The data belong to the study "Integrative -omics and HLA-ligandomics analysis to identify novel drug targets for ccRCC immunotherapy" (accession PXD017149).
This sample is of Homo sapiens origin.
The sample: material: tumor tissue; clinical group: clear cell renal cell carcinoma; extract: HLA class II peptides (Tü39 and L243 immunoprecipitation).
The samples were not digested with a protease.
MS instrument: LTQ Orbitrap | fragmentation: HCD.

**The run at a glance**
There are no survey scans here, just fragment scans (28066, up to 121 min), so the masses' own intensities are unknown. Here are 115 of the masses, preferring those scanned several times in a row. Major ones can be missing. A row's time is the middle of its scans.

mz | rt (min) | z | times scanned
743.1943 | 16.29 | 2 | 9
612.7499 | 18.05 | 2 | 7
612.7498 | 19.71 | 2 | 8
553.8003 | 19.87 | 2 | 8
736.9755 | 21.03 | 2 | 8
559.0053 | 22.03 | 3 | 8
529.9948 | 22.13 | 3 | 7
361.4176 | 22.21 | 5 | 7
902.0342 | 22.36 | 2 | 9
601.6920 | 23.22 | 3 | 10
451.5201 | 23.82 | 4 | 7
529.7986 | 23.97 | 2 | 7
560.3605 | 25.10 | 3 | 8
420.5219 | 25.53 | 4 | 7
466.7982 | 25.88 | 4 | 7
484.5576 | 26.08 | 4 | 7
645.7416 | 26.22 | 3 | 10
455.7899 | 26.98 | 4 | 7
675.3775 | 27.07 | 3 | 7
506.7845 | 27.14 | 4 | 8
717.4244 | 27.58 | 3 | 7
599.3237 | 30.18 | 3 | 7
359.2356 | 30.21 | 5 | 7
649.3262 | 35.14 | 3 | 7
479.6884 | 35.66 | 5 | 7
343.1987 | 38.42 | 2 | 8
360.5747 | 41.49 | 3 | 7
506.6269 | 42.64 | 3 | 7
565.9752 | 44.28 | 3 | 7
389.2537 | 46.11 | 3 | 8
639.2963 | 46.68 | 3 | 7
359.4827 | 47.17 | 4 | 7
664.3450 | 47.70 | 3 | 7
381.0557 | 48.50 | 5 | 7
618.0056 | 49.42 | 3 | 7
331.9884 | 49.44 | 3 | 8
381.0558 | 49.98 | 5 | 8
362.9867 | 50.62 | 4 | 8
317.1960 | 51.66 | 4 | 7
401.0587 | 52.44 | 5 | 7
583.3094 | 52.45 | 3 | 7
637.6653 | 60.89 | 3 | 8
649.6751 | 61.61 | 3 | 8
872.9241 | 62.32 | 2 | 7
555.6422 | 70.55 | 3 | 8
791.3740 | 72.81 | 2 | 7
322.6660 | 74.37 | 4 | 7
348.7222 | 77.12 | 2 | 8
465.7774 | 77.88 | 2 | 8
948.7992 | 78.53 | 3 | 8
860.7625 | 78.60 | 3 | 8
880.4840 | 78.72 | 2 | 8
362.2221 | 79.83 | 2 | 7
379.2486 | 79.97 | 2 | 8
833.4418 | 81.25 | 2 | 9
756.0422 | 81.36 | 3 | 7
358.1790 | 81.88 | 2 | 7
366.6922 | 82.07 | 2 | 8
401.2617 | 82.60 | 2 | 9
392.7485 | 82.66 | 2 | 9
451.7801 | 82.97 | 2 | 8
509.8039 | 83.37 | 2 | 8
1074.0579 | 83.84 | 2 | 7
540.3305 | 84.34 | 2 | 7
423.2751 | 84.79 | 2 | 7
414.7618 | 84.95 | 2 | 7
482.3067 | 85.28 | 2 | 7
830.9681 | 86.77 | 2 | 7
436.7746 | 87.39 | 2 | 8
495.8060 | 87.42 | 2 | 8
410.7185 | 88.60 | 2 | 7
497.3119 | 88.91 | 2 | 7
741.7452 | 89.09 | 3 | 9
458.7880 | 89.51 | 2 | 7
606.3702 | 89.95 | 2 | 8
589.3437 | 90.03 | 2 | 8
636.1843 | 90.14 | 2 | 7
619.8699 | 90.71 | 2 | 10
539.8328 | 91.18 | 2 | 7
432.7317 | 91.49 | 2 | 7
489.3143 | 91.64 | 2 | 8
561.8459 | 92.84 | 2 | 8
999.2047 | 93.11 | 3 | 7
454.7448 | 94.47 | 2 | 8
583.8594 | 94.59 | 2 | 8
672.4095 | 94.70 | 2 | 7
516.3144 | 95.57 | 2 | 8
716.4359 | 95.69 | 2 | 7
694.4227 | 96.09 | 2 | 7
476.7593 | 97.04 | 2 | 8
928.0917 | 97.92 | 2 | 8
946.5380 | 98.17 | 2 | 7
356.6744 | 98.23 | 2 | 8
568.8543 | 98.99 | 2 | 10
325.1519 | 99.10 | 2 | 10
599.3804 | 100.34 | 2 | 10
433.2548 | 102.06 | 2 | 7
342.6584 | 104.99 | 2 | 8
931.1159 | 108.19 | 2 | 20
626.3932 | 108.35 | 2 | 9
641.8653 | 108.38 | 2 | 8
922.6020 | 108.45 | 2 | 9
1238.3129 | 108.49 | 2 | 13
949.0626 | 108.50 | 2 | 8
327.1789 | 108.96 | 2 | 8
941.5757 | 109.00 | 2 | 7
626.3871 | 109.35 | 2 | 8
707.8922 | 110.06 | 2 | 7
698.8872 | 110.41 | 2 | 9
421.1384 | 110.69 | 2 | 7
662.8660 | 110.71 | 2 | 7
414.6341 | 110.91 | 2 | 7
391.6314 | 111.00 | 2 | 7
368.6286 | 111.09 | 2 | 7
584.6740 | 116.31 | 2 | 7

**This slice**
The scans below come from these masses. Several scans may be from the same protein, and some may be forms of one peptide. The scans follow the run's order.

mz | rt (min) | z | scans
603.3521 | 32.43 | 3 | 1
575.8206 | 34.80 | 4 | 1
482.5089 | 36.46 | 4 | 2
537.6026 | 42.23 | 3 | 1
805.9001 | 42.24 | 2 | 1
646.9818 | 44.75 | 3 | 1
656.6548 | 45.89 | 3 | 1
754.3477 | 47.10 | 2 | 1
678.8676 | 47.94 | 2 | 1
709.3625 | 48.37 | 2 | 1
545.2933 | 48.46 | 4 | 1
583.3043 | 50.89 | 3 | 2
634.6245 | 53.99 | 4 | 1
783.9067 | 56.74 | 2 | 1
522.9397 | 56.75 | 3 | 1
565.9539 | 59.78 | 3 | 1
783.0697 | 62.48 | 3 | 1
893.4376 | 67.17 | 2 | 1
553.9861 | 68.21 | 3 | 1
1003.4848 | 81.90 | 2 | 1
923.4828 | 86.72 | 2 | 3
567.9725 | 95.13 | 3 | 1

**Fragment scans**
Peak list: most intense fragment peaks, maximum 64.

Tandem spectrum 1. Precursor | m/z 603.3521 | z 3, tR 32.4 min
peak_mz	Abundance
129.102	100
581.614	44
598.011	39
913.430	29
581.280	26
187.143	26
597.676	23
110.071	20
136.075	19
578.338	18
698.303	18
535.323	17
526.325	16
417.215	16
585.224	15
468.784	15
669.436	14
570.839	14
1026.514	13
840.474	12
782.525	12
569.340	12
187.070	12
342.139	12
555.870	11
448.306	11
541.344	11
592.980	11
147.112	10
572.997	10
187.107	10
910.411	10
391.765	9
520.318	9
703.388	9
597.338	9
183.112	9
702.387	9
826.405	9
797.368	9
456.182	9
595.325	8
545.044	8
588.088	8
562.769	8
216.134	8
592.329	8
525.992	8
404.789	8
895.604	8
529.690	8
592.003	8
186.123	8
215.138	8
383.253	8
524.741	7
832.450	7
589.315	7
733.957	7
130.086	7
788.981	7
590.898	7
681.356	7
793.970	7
Marked peaks: precursor-NH3+++ iso1 (598.011), y8+ (913.430), precursor-NH3+++ (597.676), H immonium (110.071), y6+ (698.303), y5+ (585.224), b6+ (669.436), y9+ (1026.514), y15++ (840.474), b7+ (782.525), y2-H2O+ (187.070), y3+ (342.139), b10++ (555.870), b8++ (448.306), b5+ (541.344), b7++ (391.765), precursor-H2O+++ (597.338), y7+ (826.405), y4+ (456.182), b8+ (895.604), b2+ (186.123), b7-NH3++ (383.253), b13++ (733.957), b14-NH3++ (793.970)
Candidates:
1) KGKNIKIISKIENHEG 0.99

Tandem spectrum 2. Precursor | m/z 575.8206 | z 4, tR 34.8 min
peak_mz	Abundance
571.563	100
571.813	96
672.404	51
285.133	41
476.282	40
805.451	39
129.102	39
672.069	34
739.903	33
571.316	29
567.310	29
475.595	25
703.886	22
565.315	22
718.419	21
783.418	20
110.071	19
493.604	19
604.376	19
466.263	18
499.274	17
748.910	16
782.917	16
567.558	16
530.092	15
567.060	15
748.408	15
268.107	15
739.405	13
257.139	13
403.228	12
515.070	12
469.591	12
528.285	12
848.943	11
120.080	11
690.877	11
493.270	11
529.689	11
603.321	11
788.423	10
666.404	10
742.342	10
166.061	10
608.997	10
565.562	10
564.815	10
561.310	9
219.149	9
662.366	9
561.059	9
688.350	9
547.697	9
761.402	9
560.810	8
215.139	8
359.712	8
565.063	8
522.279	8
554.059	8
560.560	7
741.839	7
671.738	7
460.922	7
Marked peaks: precursor-NH3++++ (571.563), precursor-NH3++++ iso1 (571.813), y4+ (476.282), y7+ (805.451), precursor-H2O++++ (571.316), b11+++ (475.595), b11-H2O++ (703.886), y6+ (718.419), b13-NH3++ (783.418), y5+ (604.376), b12+++ (499.274), b12++ iso1 (748.910), b13-H2O++ (782.917), b12++ (748.408), b12-H2O++ (739.405), y7++ (403.228), b13+++ (528.285), b14++ (848.943), y7-NH3+ (788.423), b15+++ (608.997), b10++ (662.366), b2+ (215.139), y6++ (359.712)
Candidates:
1) LTYRRRLSYNTASNKTRLS 0.90

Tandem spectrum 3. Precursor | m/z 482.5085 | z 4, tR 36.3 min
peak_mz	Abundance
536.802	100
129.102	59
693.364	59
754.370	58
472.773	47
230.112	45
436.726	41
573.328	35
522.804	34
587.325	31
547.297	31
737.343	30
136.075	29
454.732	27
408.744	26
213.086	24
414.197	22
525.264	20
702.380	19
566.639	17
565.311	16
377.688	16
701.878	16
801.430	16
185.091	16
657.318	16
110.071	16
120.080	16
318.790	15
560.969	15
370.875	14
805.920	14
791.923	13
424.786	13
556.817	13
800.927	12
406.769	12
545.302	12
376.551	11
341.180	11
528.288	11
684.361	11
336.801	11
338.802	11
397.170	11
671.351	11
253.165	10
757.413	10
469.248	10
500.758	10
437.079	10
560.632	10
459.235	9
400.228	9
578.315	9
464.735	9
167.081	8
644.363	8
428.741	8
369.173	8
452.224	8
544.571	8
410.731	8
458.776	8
Marked peaks: b8++ (536.802), b11++ (693.364), y7+ (754.370), b7++ (472.773), y2+ (230.112), b9++ (587.325), b4+ (547.297), y7-NH3+ (737.343), Y immonium (136.075), b6++ (408.744), y2-NH3+ (213.086), y4+ (414.197), y5-NH3+ (525.264), b14+++ (566.639), y7++ (377.688), PS internal (185.091), y6+ (657.318), PDK internal (341.180), b8-NH3++ (528.288), b11-H2O++ (684.361), y4-NH3+ (397.170), b2-NH3+ (253.165), b12++ (757.413), b6-NH3++ (400.228), b9-H2O++ (578.315), PS-H2O internal (167.081), y7-NH3++ (369.173)
Candidates:
1) LRYNIRQQTPDKPSPN 0.99

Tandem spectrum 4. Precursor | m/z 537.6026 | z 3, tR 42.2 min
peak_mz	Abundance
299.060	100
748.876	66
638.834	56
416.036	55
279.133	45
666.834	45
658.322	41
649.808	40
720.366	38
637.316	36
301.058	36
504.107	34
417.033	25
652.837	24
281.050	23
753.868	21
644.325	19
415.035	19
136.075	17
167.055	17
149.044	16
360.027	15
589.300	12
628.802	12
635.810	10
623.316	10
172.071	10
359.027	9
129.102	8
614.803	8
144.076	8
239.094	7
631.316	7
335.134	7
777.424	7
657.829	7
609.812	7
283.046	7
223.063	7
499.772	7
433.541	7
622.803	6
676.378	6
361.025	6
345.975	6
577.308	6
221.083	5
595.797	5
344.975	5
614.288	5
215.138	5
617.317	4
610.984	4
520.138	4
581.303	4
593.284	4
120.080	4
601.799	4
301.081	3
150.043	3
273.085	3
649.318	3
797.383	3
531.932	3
Marked peaks: y13++ (748.876), y11++ (638.834), y2+ (279.133), b12++ (666.834), b12-NH3++ (658.322), y12++ (720.366), Y immonium (136.075), y10++ (589.300), b2+ (172.071), a2+ (144.076), b11++ (631.316), b3+ (335.134), y7+ (777.424), b12-H2O++ (657.829), b11-NH3++ (622.803), y6+ (676.378), y5+ (577.308), b10++ (595.797)
Candidates:
1) NGYVRDETVRAAPY 0.99

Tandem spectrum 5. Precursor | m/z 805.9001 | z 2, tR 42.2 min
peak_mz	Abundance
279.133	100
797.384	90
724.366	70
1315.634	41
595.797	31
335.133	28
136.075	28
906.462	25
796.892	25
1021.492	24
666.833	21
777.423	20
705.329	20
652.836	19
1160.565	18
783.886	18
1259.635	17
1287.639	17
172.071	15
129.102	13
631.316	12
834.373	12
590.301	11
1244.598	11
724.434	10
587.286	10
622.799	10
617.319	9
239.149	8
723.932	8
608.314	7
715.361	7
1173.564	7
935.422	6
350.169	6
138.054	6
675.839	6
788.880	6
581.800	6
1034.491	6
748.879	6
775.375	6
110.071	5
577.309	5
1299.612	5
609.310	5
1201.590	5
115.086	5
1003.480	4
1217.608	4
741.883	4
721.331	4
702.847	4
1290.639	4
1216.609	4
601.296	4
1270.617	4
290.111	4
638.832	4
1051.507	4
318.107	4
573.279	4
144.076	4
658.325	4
Same neutral mass as scan 4, at another charge and at about the same time. Recurring here: scan 4's b10++, b11++, b12++, y2+, y5+, y7+, y11++ and y13++.
Marked peaks: y2+ (279.133), precursor-NH3++ (797.384), b12-NH3+ (1315.634), b10++ (595.797), b3+ (335.133), Y immonium (136.075), y8+ (906.462), precursor-H2O++ (796.892), y9+ (1021.492), b12++ (666.833), y7+ (777.423), b6+ (705.329), y10-NH3+ (1160.565), y11-NH3+ (1259.635), b2+ (172.071), b11++ (631.316), b7+ (834.373), b5+ (590.301), b11-NH3+ (1244.598), b10-NH3++ (587.286), b11-NH3++ (622.799), b13++ (715.361), b10-NH3+ (1173.564), b8+ (935.422), y3+ (350.169), b9+ (1034.491), y13++ (748.879), y5+ (577.309), y9-H2O+ (1003.480), y11++ (638.832), b3-NH3+ (318.107), b5-NH3+ (573.279), a2+ (144.076), b12-NH3++ (658.325)
Candidates:
1) NGYVRDETVRAAPY 0.99

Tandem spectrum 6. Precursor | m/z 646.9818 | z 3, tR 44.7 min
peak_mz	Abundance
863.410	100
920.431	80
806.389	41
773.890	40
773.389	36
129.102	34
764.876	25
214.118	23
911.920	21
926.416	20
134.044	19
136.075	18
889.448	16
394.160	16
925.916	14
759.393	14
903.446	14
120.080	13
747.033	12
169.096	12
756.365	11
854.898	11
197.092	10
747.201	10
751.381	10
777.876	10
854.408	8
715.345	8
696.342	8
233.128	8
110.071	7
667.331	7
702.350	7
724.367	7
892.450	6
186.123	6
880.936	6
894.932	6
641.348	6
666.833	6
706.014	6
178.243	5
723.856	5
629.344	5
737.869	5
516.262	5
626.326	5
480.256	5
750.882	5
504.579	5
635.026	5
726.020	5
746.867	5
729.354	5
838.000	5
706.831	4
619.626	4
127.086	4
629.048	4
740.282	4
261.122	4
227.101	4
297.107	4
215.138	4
Marked peaks: y15++ (863.410), y16++ (920.431), y14++ (806.389), b14++ iso1 (773.890), b14++ (773.389), b14-NH3++ (764.876), b2+ (214.118), y16-NH3++ (911.920), y1+ (134.044), Y immonium (136.075), y3+ (394.160), b16++ (903.446), AP internal (169.096), y15-NH3++ (854.898), b2-NH3+ (197.092), y13++ (777.876), y15-H2O++ (854.408), y12++ (696.342), PY-CO internal (233.128), b12++ (702.350), y8+ (892.450), a2+ (186.123), b16-NH3++ (894.932), b13++ (737.869), b13-NH3++ (729.354), PY internal (261.122), y2+ (297.107)
Candidates:
1) VNNGYVRDETVRAAPYD 0.99

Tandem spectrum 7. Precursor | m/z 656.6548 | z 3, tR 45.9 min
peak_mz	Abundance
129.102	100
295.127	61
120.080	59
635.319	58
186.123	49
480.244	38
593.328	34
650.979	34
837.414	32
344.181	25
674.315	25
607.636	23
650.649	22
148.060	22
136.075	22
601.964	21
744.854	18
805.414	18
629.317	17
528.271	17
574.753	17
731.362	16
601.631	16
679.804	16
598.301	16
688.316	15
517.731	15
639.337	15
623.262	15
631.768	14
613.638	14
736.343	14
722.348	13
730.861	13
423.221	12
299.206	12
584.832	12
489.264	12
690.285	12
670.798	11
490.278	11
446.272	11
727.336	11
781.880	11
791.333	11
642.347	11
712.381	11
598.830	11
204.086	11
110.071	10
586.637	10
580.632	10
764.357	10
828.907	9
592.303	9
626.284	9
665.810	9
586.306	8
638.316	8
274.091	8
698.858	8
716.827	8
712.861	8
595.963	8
Marked peaks: y2+ (295.127), F immonium (120.080), precursor-CH4SO+++ (635.319), y4+ (480.244), y5+ (593.328), precursor-NH3+++ (650.979), b15++ (837.414), precursor-H2O+++ (650.649), y1+ (148.060), b13++ (744.854), b10++ (574.753), b12-NH3++ (679.804), b12++ (688.316), b9++ (517.731), b11-NH3++ (623.262), b11++ (631.768), y16+++ (613.638), b13-NH3++ (736.343), y3+ (423.221), LGK internal (299.206), b6+ (690.285), LGKF internal (446.272), b7-CH4SO+ (727.336), b7+ (791.333), b14-H2O++ (764.357), b15-NH3++ (828.907), b6-CH4SO+ (626.284)
Candidates:
1) EGERAM(+15.99)TKDNNLLGKFE 0.99

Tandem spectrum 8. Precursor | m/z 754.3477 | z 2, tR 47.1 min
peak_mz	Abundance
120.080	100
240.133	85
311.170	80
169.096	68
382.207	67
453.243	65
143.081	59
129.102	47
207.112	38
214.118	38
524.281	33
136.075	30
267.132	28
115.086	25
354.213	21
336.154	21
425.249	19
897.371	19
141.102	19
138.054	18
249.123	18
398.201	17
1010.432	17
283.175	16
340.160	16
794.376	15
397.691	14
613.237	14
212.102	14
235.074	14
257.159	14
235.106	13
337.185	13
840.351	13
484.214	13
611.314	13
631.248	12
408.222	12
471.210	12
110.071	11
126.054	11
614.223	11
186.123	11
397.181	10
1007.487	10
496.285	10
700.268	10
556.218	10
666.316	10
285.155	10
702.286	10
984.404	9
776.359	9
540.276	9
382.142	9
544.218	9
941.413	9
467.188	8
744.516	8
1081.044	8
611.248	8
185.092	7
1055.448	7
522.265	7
Marked peaks: F immonium (120.080), AAP internal (240.133), b4+ (311.170), AP internal (169.096), b5+ (382.207), b6+ (453.243), b2+ (143.081), SF-CO internal (207.112), b3+ (214.118), b7+ (524.281), y2+ (267.132), a2+ (115.086), a5+ (354.213), y3-H2O+ (336.154), a6+ (425.249), y8+ (897.371), AP-CO internal (141.102), y2-H2O+ (249.123), PAAAS internal (398.201), a4+ (283.175), PNQ internal (340.160), PN internal (212.102), M(+15.99)S internal (235.074), SF internal (235.106), y7+ (840.351), b8+ (611.314), a3+ (186.123), GPNQ internal (397.181), b12+ (1007.487), a7+ (496.285), y9+ (984.404), M(+15.99)SF internal (382.142), y5-H2O+ (611.248), y10+ (1055.448)
Candidates:
1) AAAPAAASGPNQM(+15.99)SFT 0.99

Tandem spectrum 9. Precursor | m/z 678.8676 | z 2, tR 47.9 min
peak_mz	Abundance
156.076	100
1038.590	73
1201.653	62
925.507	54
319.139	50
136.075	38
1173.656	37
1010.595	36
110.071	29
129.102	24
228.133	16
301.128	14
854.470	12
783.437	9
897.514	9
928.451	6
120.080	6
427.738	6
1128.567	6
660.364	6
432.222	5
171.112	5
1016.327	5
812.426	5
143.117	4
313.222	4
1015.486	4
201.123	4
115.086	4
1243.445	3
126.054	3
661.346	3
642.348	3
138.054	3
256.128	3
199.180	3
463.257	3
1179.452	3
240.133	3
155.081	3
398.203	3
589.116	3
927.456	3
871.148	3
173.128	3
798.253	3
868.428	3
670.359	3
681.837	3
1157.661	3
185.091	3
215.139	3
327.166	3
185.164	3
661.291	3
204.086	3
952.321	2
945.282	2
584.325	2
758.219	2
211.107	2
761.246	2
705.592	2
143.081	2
Marked peaks: y1+ (156.076), b10+ (1038.590), b11+ (1201.653), b9+ (925.507), y2+ (319.139), Y immonium (136.075), a11+ (1173.656), a10+ (1010.595), H immonium (110.071), y2-H2O+ (301.128), b8+ (854.470), b7+ (783.437), a9+ (897.514), b8++ (427.738), y3+ (432.222), AA-CO internal (115.086), a2+ (199.180), b9++ (463.257), AA internal (143.081)
Candidates:
1) LIAREAEAAIYH 0.90

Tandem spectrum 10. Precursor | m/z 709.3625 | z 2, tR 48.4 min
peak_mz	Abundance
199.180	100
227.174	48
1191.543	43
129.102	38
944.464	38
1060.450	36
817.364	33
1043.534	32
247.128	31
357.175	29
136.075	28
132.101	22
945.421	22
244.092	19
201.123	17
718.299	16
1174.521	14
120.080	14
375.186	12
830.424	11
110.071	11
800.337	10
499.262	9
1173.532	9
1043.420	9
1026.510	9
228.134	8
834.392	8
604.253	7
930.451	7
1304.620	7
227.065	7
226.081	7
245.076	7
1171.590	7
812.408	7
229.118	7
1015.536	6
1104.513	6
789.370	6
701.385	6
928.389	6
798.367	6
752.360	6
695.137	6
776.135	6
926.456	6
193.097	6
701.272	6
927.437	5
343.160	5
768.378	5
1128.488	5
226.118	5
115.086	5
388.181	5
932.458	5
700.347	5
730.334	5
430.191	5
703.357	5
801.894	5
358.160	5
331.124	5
Marked peaks: a2+ (199.180), b2+ (227.174), y11+ (1191.543), b9+ (944.464), b10+ (1043.534), y2+ (247.128), y3-H2O+ (357.175), y1+ (132.101), EN internal (244.092), LS internal (201.123), y11-NH3+ (1174.521), y3+ (375.186), b8+ (830.424), y11-H2O+ (1173.532), b10-NH3+ (1026.510), VQ internal (228.134), y12+ (1304.620), EN-H2O internal (226.081), b11+ (1171.590), b8-H2O+ (812.408), y2-H2O+ (229.118), a10+ (1015.536), y10+ (1104.513), b7+ (701.385), b9-H2O+ (926.456), b9-NH3+ (927.437), ENV internal (343.160), SGDK internal (388.181), y8+ (932.458), precursor-H2O++ (700.347), SENV internal (430.191), y3-NH3+ (358.160), SEN internal (331.124)
Candidates:
1) ILSGDKSENVQDL 0.99

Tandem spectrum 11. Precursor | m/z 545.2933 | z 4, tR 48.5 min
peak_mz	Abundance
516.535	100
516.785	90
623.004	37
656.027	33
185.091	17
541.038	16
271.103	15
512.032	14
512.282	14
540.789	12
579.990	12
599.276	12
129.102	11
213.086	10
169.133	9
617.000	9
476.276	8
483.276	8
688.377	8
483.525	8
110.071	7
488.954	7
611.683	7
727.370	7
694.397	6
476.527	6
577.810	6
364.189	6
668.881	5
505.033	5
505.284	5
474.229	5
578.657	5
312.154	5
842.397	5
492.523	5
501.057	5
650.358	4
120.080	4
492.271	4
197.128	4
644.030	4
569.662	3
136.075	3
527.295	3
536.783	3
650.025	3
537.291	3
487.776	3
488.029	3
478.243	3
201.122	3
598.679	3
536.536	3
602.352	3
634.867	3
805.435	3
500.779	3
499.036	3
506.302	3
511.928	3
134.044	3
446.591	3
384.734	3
Marked peaks: y18++++ (516.535), y18++++ iso1 (516.785), y16+++ (623.004), y17+++ (656.027), a2+ (185.091), precursor-NH3++++ (541.038), y2+ (271.103), precursor-H2O++++ (540.789), y15+++ (579.990), y5+ (599.276), b2+ (213.086), y18+++ (688.377), H immonium (110.071), y6+ (727.370), y10++ (577.810), y6++ (364.189), b12++ (668.881), b3+ (312.154), y7+ (842.397), y17++++ iso1 (492.523), y17++++ (492.271), b14+++ (527.295), y14+++ (537.291), y8++ (478.243), y14++ (805.435), y1+ (134.044)
Candidates:
1) DPVEKALRDAKLDKSQIHD 0.99

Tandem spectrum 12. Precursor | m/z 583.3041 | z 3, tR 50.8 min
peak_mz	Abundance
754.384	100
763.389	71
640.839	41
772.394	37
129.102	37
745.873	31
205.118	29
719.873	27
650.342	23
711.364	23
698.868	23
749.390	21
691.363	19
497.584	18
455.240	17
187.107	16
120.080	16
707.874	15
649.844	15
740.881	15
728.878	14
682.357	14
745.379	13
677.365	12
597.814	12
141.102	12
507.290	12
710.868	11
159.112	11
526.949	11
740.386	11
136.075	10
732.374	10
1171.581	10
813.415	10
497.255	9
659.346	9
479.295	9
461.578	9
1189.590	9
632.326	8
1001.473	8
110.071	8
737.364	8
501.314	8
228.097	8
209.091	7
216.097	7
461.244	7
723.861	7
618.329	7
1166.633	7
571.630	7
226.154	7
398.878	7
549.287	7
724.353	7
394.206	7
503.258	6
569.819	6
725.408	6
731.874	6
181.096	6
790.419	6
Marked peaks: b14-H2O++ (763.389), b11-H2O++ (640.839), b14++ (772.394), y2+ (205.118), b13-H2O++ (719.873), b11++ iso1 (650.342), b12-H2O++ (691.363), y2-H2O+ (187.107), F immonium (120.080), b11++ (649.844), b13++ (728.878), b5-H2O+ (507.290), b15-NH3++ (813.415), b2-H2O+ (209.091), b10-H2O+ (1166.633), b4-H2O+ (394.206)
Candidates:
1) EPKGIFRINENTGSVS 0.60

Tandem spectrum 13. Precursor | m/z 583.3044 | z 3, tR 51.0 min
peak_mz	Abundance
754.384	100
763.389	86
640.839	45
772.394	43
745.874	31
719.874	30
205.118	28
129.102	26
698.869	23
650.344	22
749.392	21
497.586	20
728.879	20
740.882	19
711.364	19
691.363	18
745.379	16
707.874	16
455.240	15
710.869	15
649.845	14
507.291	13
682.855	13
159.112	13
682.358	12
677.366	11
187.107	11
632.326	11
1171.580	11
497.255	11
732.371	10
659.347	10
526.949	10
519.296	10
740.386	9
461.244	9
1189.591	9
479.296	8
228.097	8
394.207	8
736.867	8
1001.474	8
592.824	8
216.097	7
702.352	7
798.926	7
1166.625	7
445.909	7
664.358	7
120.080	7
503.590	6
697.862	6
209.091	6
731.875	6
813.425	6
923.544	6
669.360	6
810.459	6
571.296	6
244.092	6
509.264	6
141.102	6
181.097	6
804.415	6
Marked peaks: b14-H2O++ (763.389), b11-H2O++ (640.839), b14++ (772.394), b13-H2O++ (719.874), y2+ (205.118), b11++ iso1 (650.344), b13++ (728.879), b12-H2O++ (691.363), b11++ (649.845), b5-H2O+ (507.291), y2-H2O+ (187.107), b9-H2O++ (519.296), b4-H2O+ (394.207), b10++ (592.824), b10-H2O+ (1166.625), F immonium (120.080), b2-H2O+ (209.091), b8-H2O+ (923.544), b7-H2O+ (810.459)
Candidates:
1) EPKGIFRINENTGSVS 0.90

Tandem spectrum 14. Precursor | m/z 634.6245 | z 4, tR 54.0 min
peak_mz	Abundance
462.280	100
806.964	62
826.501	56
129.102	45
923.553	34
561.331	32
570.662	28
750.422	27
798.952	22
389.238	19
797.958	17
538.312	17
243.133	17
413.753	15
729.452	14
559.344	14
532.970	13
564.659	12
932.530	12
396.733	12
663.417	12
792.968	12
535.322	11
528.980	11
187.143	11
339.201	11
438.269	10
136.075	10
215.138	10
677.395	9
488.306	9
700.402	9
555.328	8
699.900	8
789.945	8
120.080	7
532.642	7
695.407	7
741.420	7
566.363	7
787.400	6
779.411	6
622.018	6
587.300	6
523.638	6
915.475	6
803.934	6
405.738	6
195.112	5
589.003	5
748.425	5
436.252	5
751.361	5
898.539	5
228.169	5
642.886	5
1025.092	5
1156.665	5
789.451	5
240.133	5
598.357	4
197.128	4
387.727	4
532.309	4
Marked peaks: y9++ (462.280), b14++ (806.964), y8+ (826.501), y9+ (923.553), b15+++ (570.662), b13++ (750.422), y3+ (389.238), b14-H2O++ (797.958), b14+++ (538.312), y2-H2O+ (243.133), y8++ (413.753), y7+ (729.452), y5+ (559.344), b17++ (932.530), PPGLAV internal (535.322), a2+ (187.143), PGLA internal (339.201), PGLAV internal (438.269), b2+ (215.138), y4+ (488.306), b13-H2O++ (741.420), PGLAVK internal (566.363), b17+++ (622.018), b5+ (587.300), b8+ (915.475), PP internal (195.112), PPGLA internal (436.252), VK internal (228.169), b2-H2O+ (197.128)
Candidates:
1) ITDKEKAEKLKQSLPPGLAVKEL 0.99

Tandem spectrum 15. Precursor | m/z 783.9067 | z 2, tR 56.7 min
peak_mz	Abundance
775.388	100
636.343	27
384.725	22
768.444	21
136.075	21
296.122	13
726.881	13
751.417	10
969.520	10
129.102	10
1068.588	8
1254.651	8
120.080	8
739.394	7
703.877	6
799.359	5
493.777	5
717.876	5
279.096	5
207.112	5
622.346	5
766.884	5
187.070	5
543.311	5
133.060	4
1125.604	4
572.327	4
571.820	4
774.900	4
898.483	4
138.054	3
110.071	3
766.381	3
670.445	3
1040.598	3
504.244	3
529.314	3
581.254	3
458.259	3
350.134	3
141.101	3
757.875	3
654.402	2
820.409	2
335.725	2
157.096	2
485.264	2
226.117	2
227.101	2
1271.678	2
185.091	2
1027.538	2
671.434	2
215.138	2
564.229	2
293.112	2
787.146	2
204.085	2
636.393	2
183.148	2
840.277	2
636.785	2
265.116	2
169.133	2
Marked peaks: precursor-NH3++ (775.388), b12++ (636.343), b7++ (384.725), b7+ (768.444), Y immonium (136.075), y2+ (296.122), b7-NH3+ (751.417), b9-NH3+ (969.520), a2+ (129.102), b10-NH3+ (1068.588), b12-NH3+ (1254.651), F immonium (120.080), y7+ (799.359), b9++ (493.777), b13++ (717.876), y2-NH3+ (279.096), GE internal (187.070), b10++ (543.311), y1+ (133.060), b11-NH3+ (1125.604), b11++ (571.820), precursor-H2O++ (774.900), b8-NH3+ (898.483), y5+ (581.254), b8++ (458.259), GEY internal (350.134), b2+ (157.096), b9-NH3++ (485.264), b12+ (1271.678), y5-NH3+ (564.229), EY internal (293.112), b6-NH3+ (636.393), EY-CO internal (265.116)
Candidates:
1) GVRRALDFAVGEYN 0.99

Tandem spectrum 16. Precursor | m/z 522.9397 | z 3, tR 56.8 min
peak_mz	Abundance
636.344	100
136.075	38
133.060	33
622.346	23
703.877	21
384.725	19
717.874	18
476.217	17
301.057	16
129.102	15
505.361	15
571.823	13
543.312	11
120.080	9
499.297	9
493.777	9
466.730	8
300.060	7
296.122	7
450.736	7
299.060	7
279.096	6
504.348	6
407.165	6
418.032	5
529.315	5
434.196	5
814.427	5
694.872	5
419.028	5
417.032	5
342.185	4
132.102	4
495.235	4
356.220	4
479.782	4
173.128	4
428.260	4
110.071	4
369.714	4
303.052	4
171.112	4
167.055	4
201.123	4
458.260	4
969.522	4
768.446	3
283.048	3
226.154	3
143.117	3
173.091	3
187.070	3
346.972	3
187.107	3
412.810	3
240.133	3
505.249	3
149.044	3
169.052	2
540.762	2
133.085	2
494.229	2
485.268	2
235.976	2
Same neutral mass as scan 15, at another charge and at about the same time. Shared peaks include scan 15's b8++, b9++, b10++, b11++, b12++, b13++, y1+ and y2+.
Marked peaks: b12++ (636.344), Y immonium (136.075), y1+ (133.060), b7++ (384.725), b13++ (717.874), a2+ (129.102), b11++ (571.823), b10++ (543.312), F immonium (120.080), b9++ (493.777), y2+ (296.122), y2-NH3+ (279.096), AV internal (171.112), b8++ (458.260), b9-NH3+ (969.522), b7+ (768.446), AV-CO internal (143.117), GE internal (187.070), b9-NH3++ (485.268)
Candidates:
1) GVRRALDFAVGEYN 0.99

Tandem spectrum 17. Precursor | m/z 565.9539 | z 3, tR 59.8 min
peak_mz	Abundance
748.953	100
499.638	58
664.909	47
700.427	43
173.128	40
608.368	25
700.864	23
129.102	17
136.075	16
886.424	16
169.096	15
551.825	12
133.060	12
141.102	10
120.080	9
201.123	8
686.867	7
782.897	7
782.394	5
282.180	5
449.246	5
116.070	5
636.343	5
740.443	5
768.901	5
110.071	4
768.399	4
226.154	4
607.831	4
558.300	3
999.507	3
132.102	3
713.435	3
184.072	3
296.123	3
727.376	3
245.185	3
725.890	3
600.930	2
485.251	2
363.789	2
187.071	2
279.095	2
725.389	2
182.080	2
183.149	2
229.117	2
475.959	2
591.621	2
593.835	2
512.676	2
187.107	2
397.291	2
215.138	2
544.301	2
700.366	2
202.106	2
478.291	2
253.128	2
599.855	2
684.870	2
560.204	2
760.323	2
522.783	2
Relative to scan 15, the neutral mass is about 129.04 Da heavier. Recurring here: scan 15's y1+ and y2+. Moved by the same mass, divided by the ion's charge: scan 15's b7++ to 449.246 (b8++ here), b8++ to 522.783 (b9++ here), b9++ to 558.300 (b10++ here), b10++ to 607.831 (b11++ here), b11++ to 636.343 (b12++ here).
Marked peaks: b13++ (700.864), Y immonium (136.075), y1+ (133.060), F immonium (120.080), b14++ iso1 (782.897), b14++ (782.394), b8++ (449.246), b12++ (636.343), b11++ (607.831), b10++ (558.300), y2+ (296.123), b2+ (187.071), y2-NH3+ (279.095), b9++ (522.783)
Candidates:
1) EGVRRALDFAVGEYN 0.99

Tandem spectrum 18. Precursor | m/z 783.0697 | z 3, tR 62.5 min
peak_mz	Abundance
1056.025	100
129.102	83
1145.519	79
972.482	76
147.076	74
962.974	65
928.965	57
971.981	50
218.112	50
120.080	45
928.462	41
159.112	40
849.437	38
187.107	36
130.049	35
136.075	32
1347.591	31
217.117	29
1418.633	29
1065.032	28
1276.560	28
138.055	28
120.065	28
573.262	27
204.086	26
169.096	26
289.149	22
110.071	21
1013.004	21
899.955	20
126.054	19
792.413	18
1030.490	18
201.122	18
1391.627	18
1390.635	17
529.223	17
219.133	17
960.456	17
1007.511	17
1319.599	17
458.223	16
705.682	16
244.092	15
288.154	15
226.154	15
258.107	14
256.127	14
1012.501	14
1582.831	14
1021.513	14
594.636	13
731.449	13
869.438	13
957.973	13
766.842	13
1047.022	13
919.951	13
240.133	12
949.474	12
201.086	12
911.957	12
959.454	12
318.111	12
Marked peaks: b20-H2O++ (1056.025), a2+ (129.102), b18++ iso1 (972.482), b18-H2O++ (962.974), b17++ iso1 (928.965), b18++ (971.981), F immonium (120.080), b17++ (928.462), b15++ (849.437), b20++ (1065.032), y1+ (120.065), b19-NH3++ (1013.004), b16++ (899.955), b14++ (792.413), y2-H2O+ (201.122), b5+ (529.223), y2+ (219.133), y3-H2O+ (288.154), b19-H2O++ (1012.501), b19++ (1021.513), b17-NH3++ (919.951)
Candidates:
1) GVDQEPKGIFRINENTGSVSVT 0.90
Probably co-isolated: EDLRSWTAADMAAQ/2 at m/z 782.86, with y1+ (147.076), y2+ (218.112), y3+ (289.149), b8+ (959.454), b9+ (1030.490), b10+ (1145.519), b11+ (1276.560), b12+ (1347.591), b13+ (1418.633)

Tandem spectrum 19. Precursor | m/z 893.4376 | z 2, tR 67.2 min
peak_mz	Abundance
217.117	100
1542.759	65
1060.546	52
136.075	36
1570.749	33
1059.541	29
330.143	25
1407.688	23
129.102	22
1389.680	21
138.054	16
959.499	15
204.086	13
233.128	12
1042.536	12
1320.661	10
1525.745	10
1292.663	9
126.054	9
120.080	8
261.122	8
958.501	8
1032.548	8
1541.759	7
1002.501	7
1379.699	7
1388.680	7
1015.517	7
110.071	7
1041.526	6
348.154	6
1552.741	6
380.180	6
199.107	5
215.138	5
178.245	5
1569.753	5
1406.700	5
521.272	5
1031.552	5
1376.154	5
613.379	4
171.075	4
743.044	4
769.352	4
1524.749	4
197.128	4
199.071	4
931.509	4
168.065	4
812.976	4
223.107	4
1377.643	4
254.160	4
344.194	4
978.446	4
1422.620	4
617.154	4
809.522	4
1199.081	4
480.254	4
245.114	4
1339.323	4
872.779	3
Marked peaks: y2+ (217.117), Y immonium (136.075), b9+ (1059.541), PYS-H2O internal (330.143), F immonium (120.080), b8+ (958.501), a13+ (1541.759), b12-H2O+ (1388.680), b9-H2O+ (1041.526), PYS internal (348.154), y3+ (380.180), y2-H2O+ (199.107), b13+ (1569.753), b12+ (1406.700), b9-H2O++ (521.272), a9+ (1031.552), b5+ (613.379), b2+ (254.160), PVF internal (344.194)
Candidates:
1) RPVFLSEETPYSYPT 0.90

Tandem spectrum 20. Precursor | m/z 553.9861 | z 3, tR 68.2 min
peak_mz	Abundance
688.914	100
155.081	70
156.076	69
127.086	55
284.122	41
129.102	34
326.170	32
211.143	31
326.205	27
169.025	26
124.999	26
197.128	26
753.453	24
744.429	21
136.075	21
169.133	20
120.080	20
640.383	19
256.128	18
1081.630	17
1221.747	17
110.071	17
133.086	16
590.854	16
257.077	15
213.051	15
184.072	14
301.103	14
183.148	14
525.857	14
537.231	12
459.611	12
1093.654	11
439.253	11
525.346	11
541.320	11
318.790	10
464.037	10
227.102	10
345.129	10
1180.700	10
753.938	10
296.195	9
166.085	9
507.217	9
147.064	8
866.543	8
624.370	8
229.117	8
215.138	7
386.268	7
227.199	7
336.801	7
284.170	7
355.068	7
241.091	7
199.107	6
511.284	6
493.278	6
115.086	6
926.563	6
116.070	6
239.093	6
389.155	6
Marked peaks: y12++ (688.914), b2+ (155.081), y1+ (156.076), a2+ (127.086), b3+ (284.122), EPV internal (326.170), PV internal (197.128), y6+ (753.453), b14-NH3++ (744.429), PV-CO internal (169.133), a3+ (256.128), y9+ (1081.630), H immonium (110.071), y10++ (590.854), y12+++ (459.611), y4+ (525.346), y9++ (541.320), PE internal (227.102), y10+ (1180.700), PVV internal (296.195), y7+ (866.543), PVVSQI internal (624.370), ID internal (229.117), y2+ (284.170), PE-CO internal (199.107), PVVSQ internal (511.284)
Candidates:
1) GPEPVVSQIIDKLKH 0.99

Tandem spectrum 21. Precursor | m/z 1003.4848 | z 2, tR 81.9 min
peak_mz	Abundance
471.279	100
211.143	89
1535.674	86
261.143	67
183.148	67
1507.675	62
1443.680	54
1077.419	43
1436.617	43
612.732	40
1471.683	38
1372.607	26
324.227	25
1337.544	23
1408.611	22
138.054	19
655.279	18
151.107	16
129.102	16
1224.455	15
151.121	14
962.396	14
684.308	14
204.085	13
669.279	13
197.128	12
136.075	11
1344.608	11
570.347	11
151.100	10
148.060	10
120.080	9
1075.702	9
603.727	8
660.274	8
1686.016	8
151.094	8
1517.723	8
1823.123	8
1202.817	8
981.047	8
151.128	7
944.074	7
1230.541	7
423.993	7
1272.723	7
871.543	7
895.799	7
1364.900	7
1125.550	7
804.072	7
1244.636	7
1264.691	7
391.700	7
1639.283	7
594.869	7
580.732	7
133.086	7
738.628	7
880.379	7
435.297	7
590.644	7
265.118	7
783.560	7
Marked peaks: y4+ (471.279), PI internal (211.143), b13+ (1535.674), y2+ (261.143), PI-CO internal (183.148), a13+ (1507.675), b9+ (1077.419), b12+ (1436.617), b10++ (612.732), b13-CH4SO+ (1471.683), b12-CH4SO+ (1372.607), PII internal (324.227), b11+ (1337.544), a12+ (1408.611), b10+ (1224.455), b8+ (962.396), b6+ (684.308), b11++ (669.279), VP internal (197.128), Y immonium (136.075), y5+ (570.347), y1+ (148.060), b10-H2O++ (603.727), b11-H2O++ (660.274)
Candidates:
1) SGGYYRYDDM(+15.99)LVVPIIE 0.99

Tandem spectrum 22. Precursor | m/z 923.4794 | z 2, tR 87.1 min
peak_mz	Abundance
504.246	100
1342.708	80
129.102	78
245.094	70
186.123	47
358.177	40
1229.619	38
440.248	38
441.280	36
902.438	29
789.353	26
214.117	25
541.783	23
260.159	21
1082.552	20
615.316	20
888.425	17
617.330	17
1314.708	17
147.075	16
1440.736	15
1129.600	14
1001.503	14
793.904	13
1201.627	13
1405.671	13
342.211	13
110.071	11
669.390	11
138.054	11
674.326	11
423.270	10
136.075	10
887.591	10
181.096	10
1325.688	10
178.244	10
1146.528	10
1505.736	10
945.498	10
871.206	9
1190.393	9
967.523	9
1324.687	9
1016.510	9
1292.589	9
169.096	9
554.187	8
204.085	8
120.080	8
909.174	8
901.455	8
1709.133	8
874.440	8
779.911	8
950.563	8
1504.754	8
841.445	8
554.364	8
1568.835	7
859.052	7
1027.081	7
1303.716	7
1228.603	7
Marked peaks: y4+ (504.246), b11+ (1342.708), PM(+15.99) internal (245.094), a2+ (186.123), LPM(+15.99) internal (358.177), b10+ (1229.619), y4-CH4SO+ (440.248), b4+ (441.280), b2+ (214.117), b9++ (541.783), y2+ (260.159), b9+ (1082.552), b10++ (615.316), y5+ (617.330), a11+ (1314.708), y1+ (147.075), y12-CH4SO+ (1440.736), b13++ (793.904), a10+ (1201.627), y11+ (1405.671), b3+ (342.211), H immonium (110.071), b6+ (669.390), b4-H2O+ (423.270), b11-NH3+ (1325.688), b8+ (945.498), b11-H2O+ (1324.687), y10+ (1292.589), F immonium (120.080), y7+ (901.455), y12+ (1504.754), b14-H2O++ (841.445), b5+ (554.364), y13-CH4SO+ (1568.835)
Candidates:
1) NVKVLDFEHFLPM(+15.99)LQ 0.99

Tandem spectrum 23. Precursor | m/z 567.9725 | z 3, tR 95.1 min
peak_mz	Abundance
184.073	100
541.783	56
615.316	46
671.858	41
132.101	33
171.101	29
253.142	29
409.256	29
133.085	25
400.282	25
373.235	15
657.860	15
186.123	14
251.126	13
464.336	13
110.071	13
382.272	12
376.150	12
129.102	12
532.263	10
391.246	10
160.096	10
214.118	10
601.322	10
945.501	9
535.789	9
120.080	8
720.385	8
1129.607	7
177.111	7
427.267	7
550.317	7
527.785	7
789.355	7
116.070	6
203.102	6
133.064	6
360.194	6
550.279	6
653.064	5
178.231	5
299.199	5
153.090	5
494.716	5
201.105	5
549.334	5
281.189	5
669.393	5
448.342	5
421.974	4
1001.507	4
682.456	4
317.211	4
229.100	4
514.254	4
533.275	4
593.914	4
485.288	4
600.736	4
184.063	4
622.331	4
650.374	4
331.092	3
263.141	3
Compared with scan 22, this peptide measures about 144.05 Da lighter. The peaks in common include that scan's b2+, b6+, b8+, b9++ and b10++. Shifted by that mass: that scan's y4+ to 360.194 (y3+ here).
Marked peaks: b9++ (541.783), b10++ (615.316), b11++ (671.858), y1+ (132.101), a2+ (186.123), H immonium (110.071), b2+ (214.118), b8+ (945.501), F immonium (120.080), b12++ (720.385), y3+ (360.194), b6+ (669.393), b9-NH3++ (533.275), y2+ (263.141)
Candidates:
1) NVKVLDFEHFLPML 0.99

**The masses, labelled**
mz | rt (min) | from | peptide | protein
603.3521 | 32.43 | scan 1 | KGKNIKIISKIENHEG | PKM
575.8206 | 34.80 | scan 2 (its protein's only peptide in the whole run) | LTYRRRLSYNTASNKTRLS | RPL34 (rests on one peptide)
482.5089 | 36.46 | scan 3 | LRYNIRQQTPDKPSPN | CDH13
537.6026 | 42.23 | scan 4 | NGYVRDETVRAAPY | LCAT
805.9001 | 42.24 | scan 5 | NGYVRDETVRAAPY | LCAT
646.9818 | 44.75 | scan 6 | VNNGYVRDETVRAAPYD | LCAT
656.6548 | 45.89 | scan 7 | EGERAM(+15.99)TKDNNLLGKFE | HSPA8
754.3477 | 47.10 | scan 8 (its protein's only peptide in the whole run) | AAAPAAASGPNQM(+15.99)SFT | ATP5F1D (rests on one peptide)
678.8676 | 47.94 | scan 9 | LIAREAEAAIYH | PKM
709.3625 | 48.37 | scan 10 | ILSGDKSENVQDL | HSPA8
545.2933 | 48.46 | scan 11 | DPVEKALRDAKLDKSQIHD | HSPA8
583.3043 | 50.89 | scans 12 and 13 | EPKGIFRINENTGSVS | CDH13
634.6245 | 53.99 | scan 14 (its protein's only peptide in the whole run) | ITDKEKAEKLKQSLPPGLAVKEL | RPL38 (rests on one peptide)
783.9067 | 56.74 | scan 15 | GVRRALDFAVGEYN | CST3
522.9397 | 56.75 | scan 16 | GVRRALDFAVGEYN | CST3
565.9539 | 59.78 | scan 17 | EGVRRALDFAVGEYN | CST3
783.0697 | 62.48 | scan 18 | GVDQEPKGIFRINENTGSVSVT | CDH13
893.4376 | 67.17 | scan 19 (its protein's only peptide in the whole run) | RPVFLSEETPYSYPT | PXN (rests on one peptide)
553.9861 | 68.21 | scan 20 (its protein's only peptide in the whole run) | GPEPVVSQIIDKLKH | GPC3 (rests on one peptide)
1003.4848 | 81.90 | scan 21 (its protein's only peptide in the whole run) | SGGYYRYDDM(+15.99)LVVPIIE | APIP (rests on one peptide)
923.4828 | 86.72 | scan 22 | NVKVLDFEHFLPM(+15.99)LQ | MYL6
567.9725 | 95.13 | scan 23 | NVKVLDFEHFLPML | MYL6

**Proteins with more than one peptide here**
- Scans 1 and 9: 2 peptides of Pyruvate kinase PKM (PKM, P14618). These scans cover residues 261-276 and 380-391 of its 531 residues.
- Scans 3, 13 and 18: 3 peptides of Cadherin-13 (CDH13, P55290). These scans cover residues 179-200 and 282-297 of its 713 residues. Scan 12 may belong here too.
- Scans 4, 5 and 6: 2 peptides of Phosphatidylcholine-sterol acyltransferase (LCAT, P04180). These scans cover residues 153-169 of its 440 residues.
- Scans 7, 10 and 11: 3 peptides of Heat shock cognate 71 kDa protein (HSPA8, P11142). These scans cover residues 315-333, 379-391 and 444-460 of its 646 residues.
- Scans 15, 16 and 17: 2 peptides of Cystatin-C (CST3, P01034). These scans cover residues 47-61 of its 146 residues.
- Scans 22 and 23: 2 peptides of Myosin light polypeptide 6 (MYL6, P60660). These scans cover residues 61-75 of its 151 residues.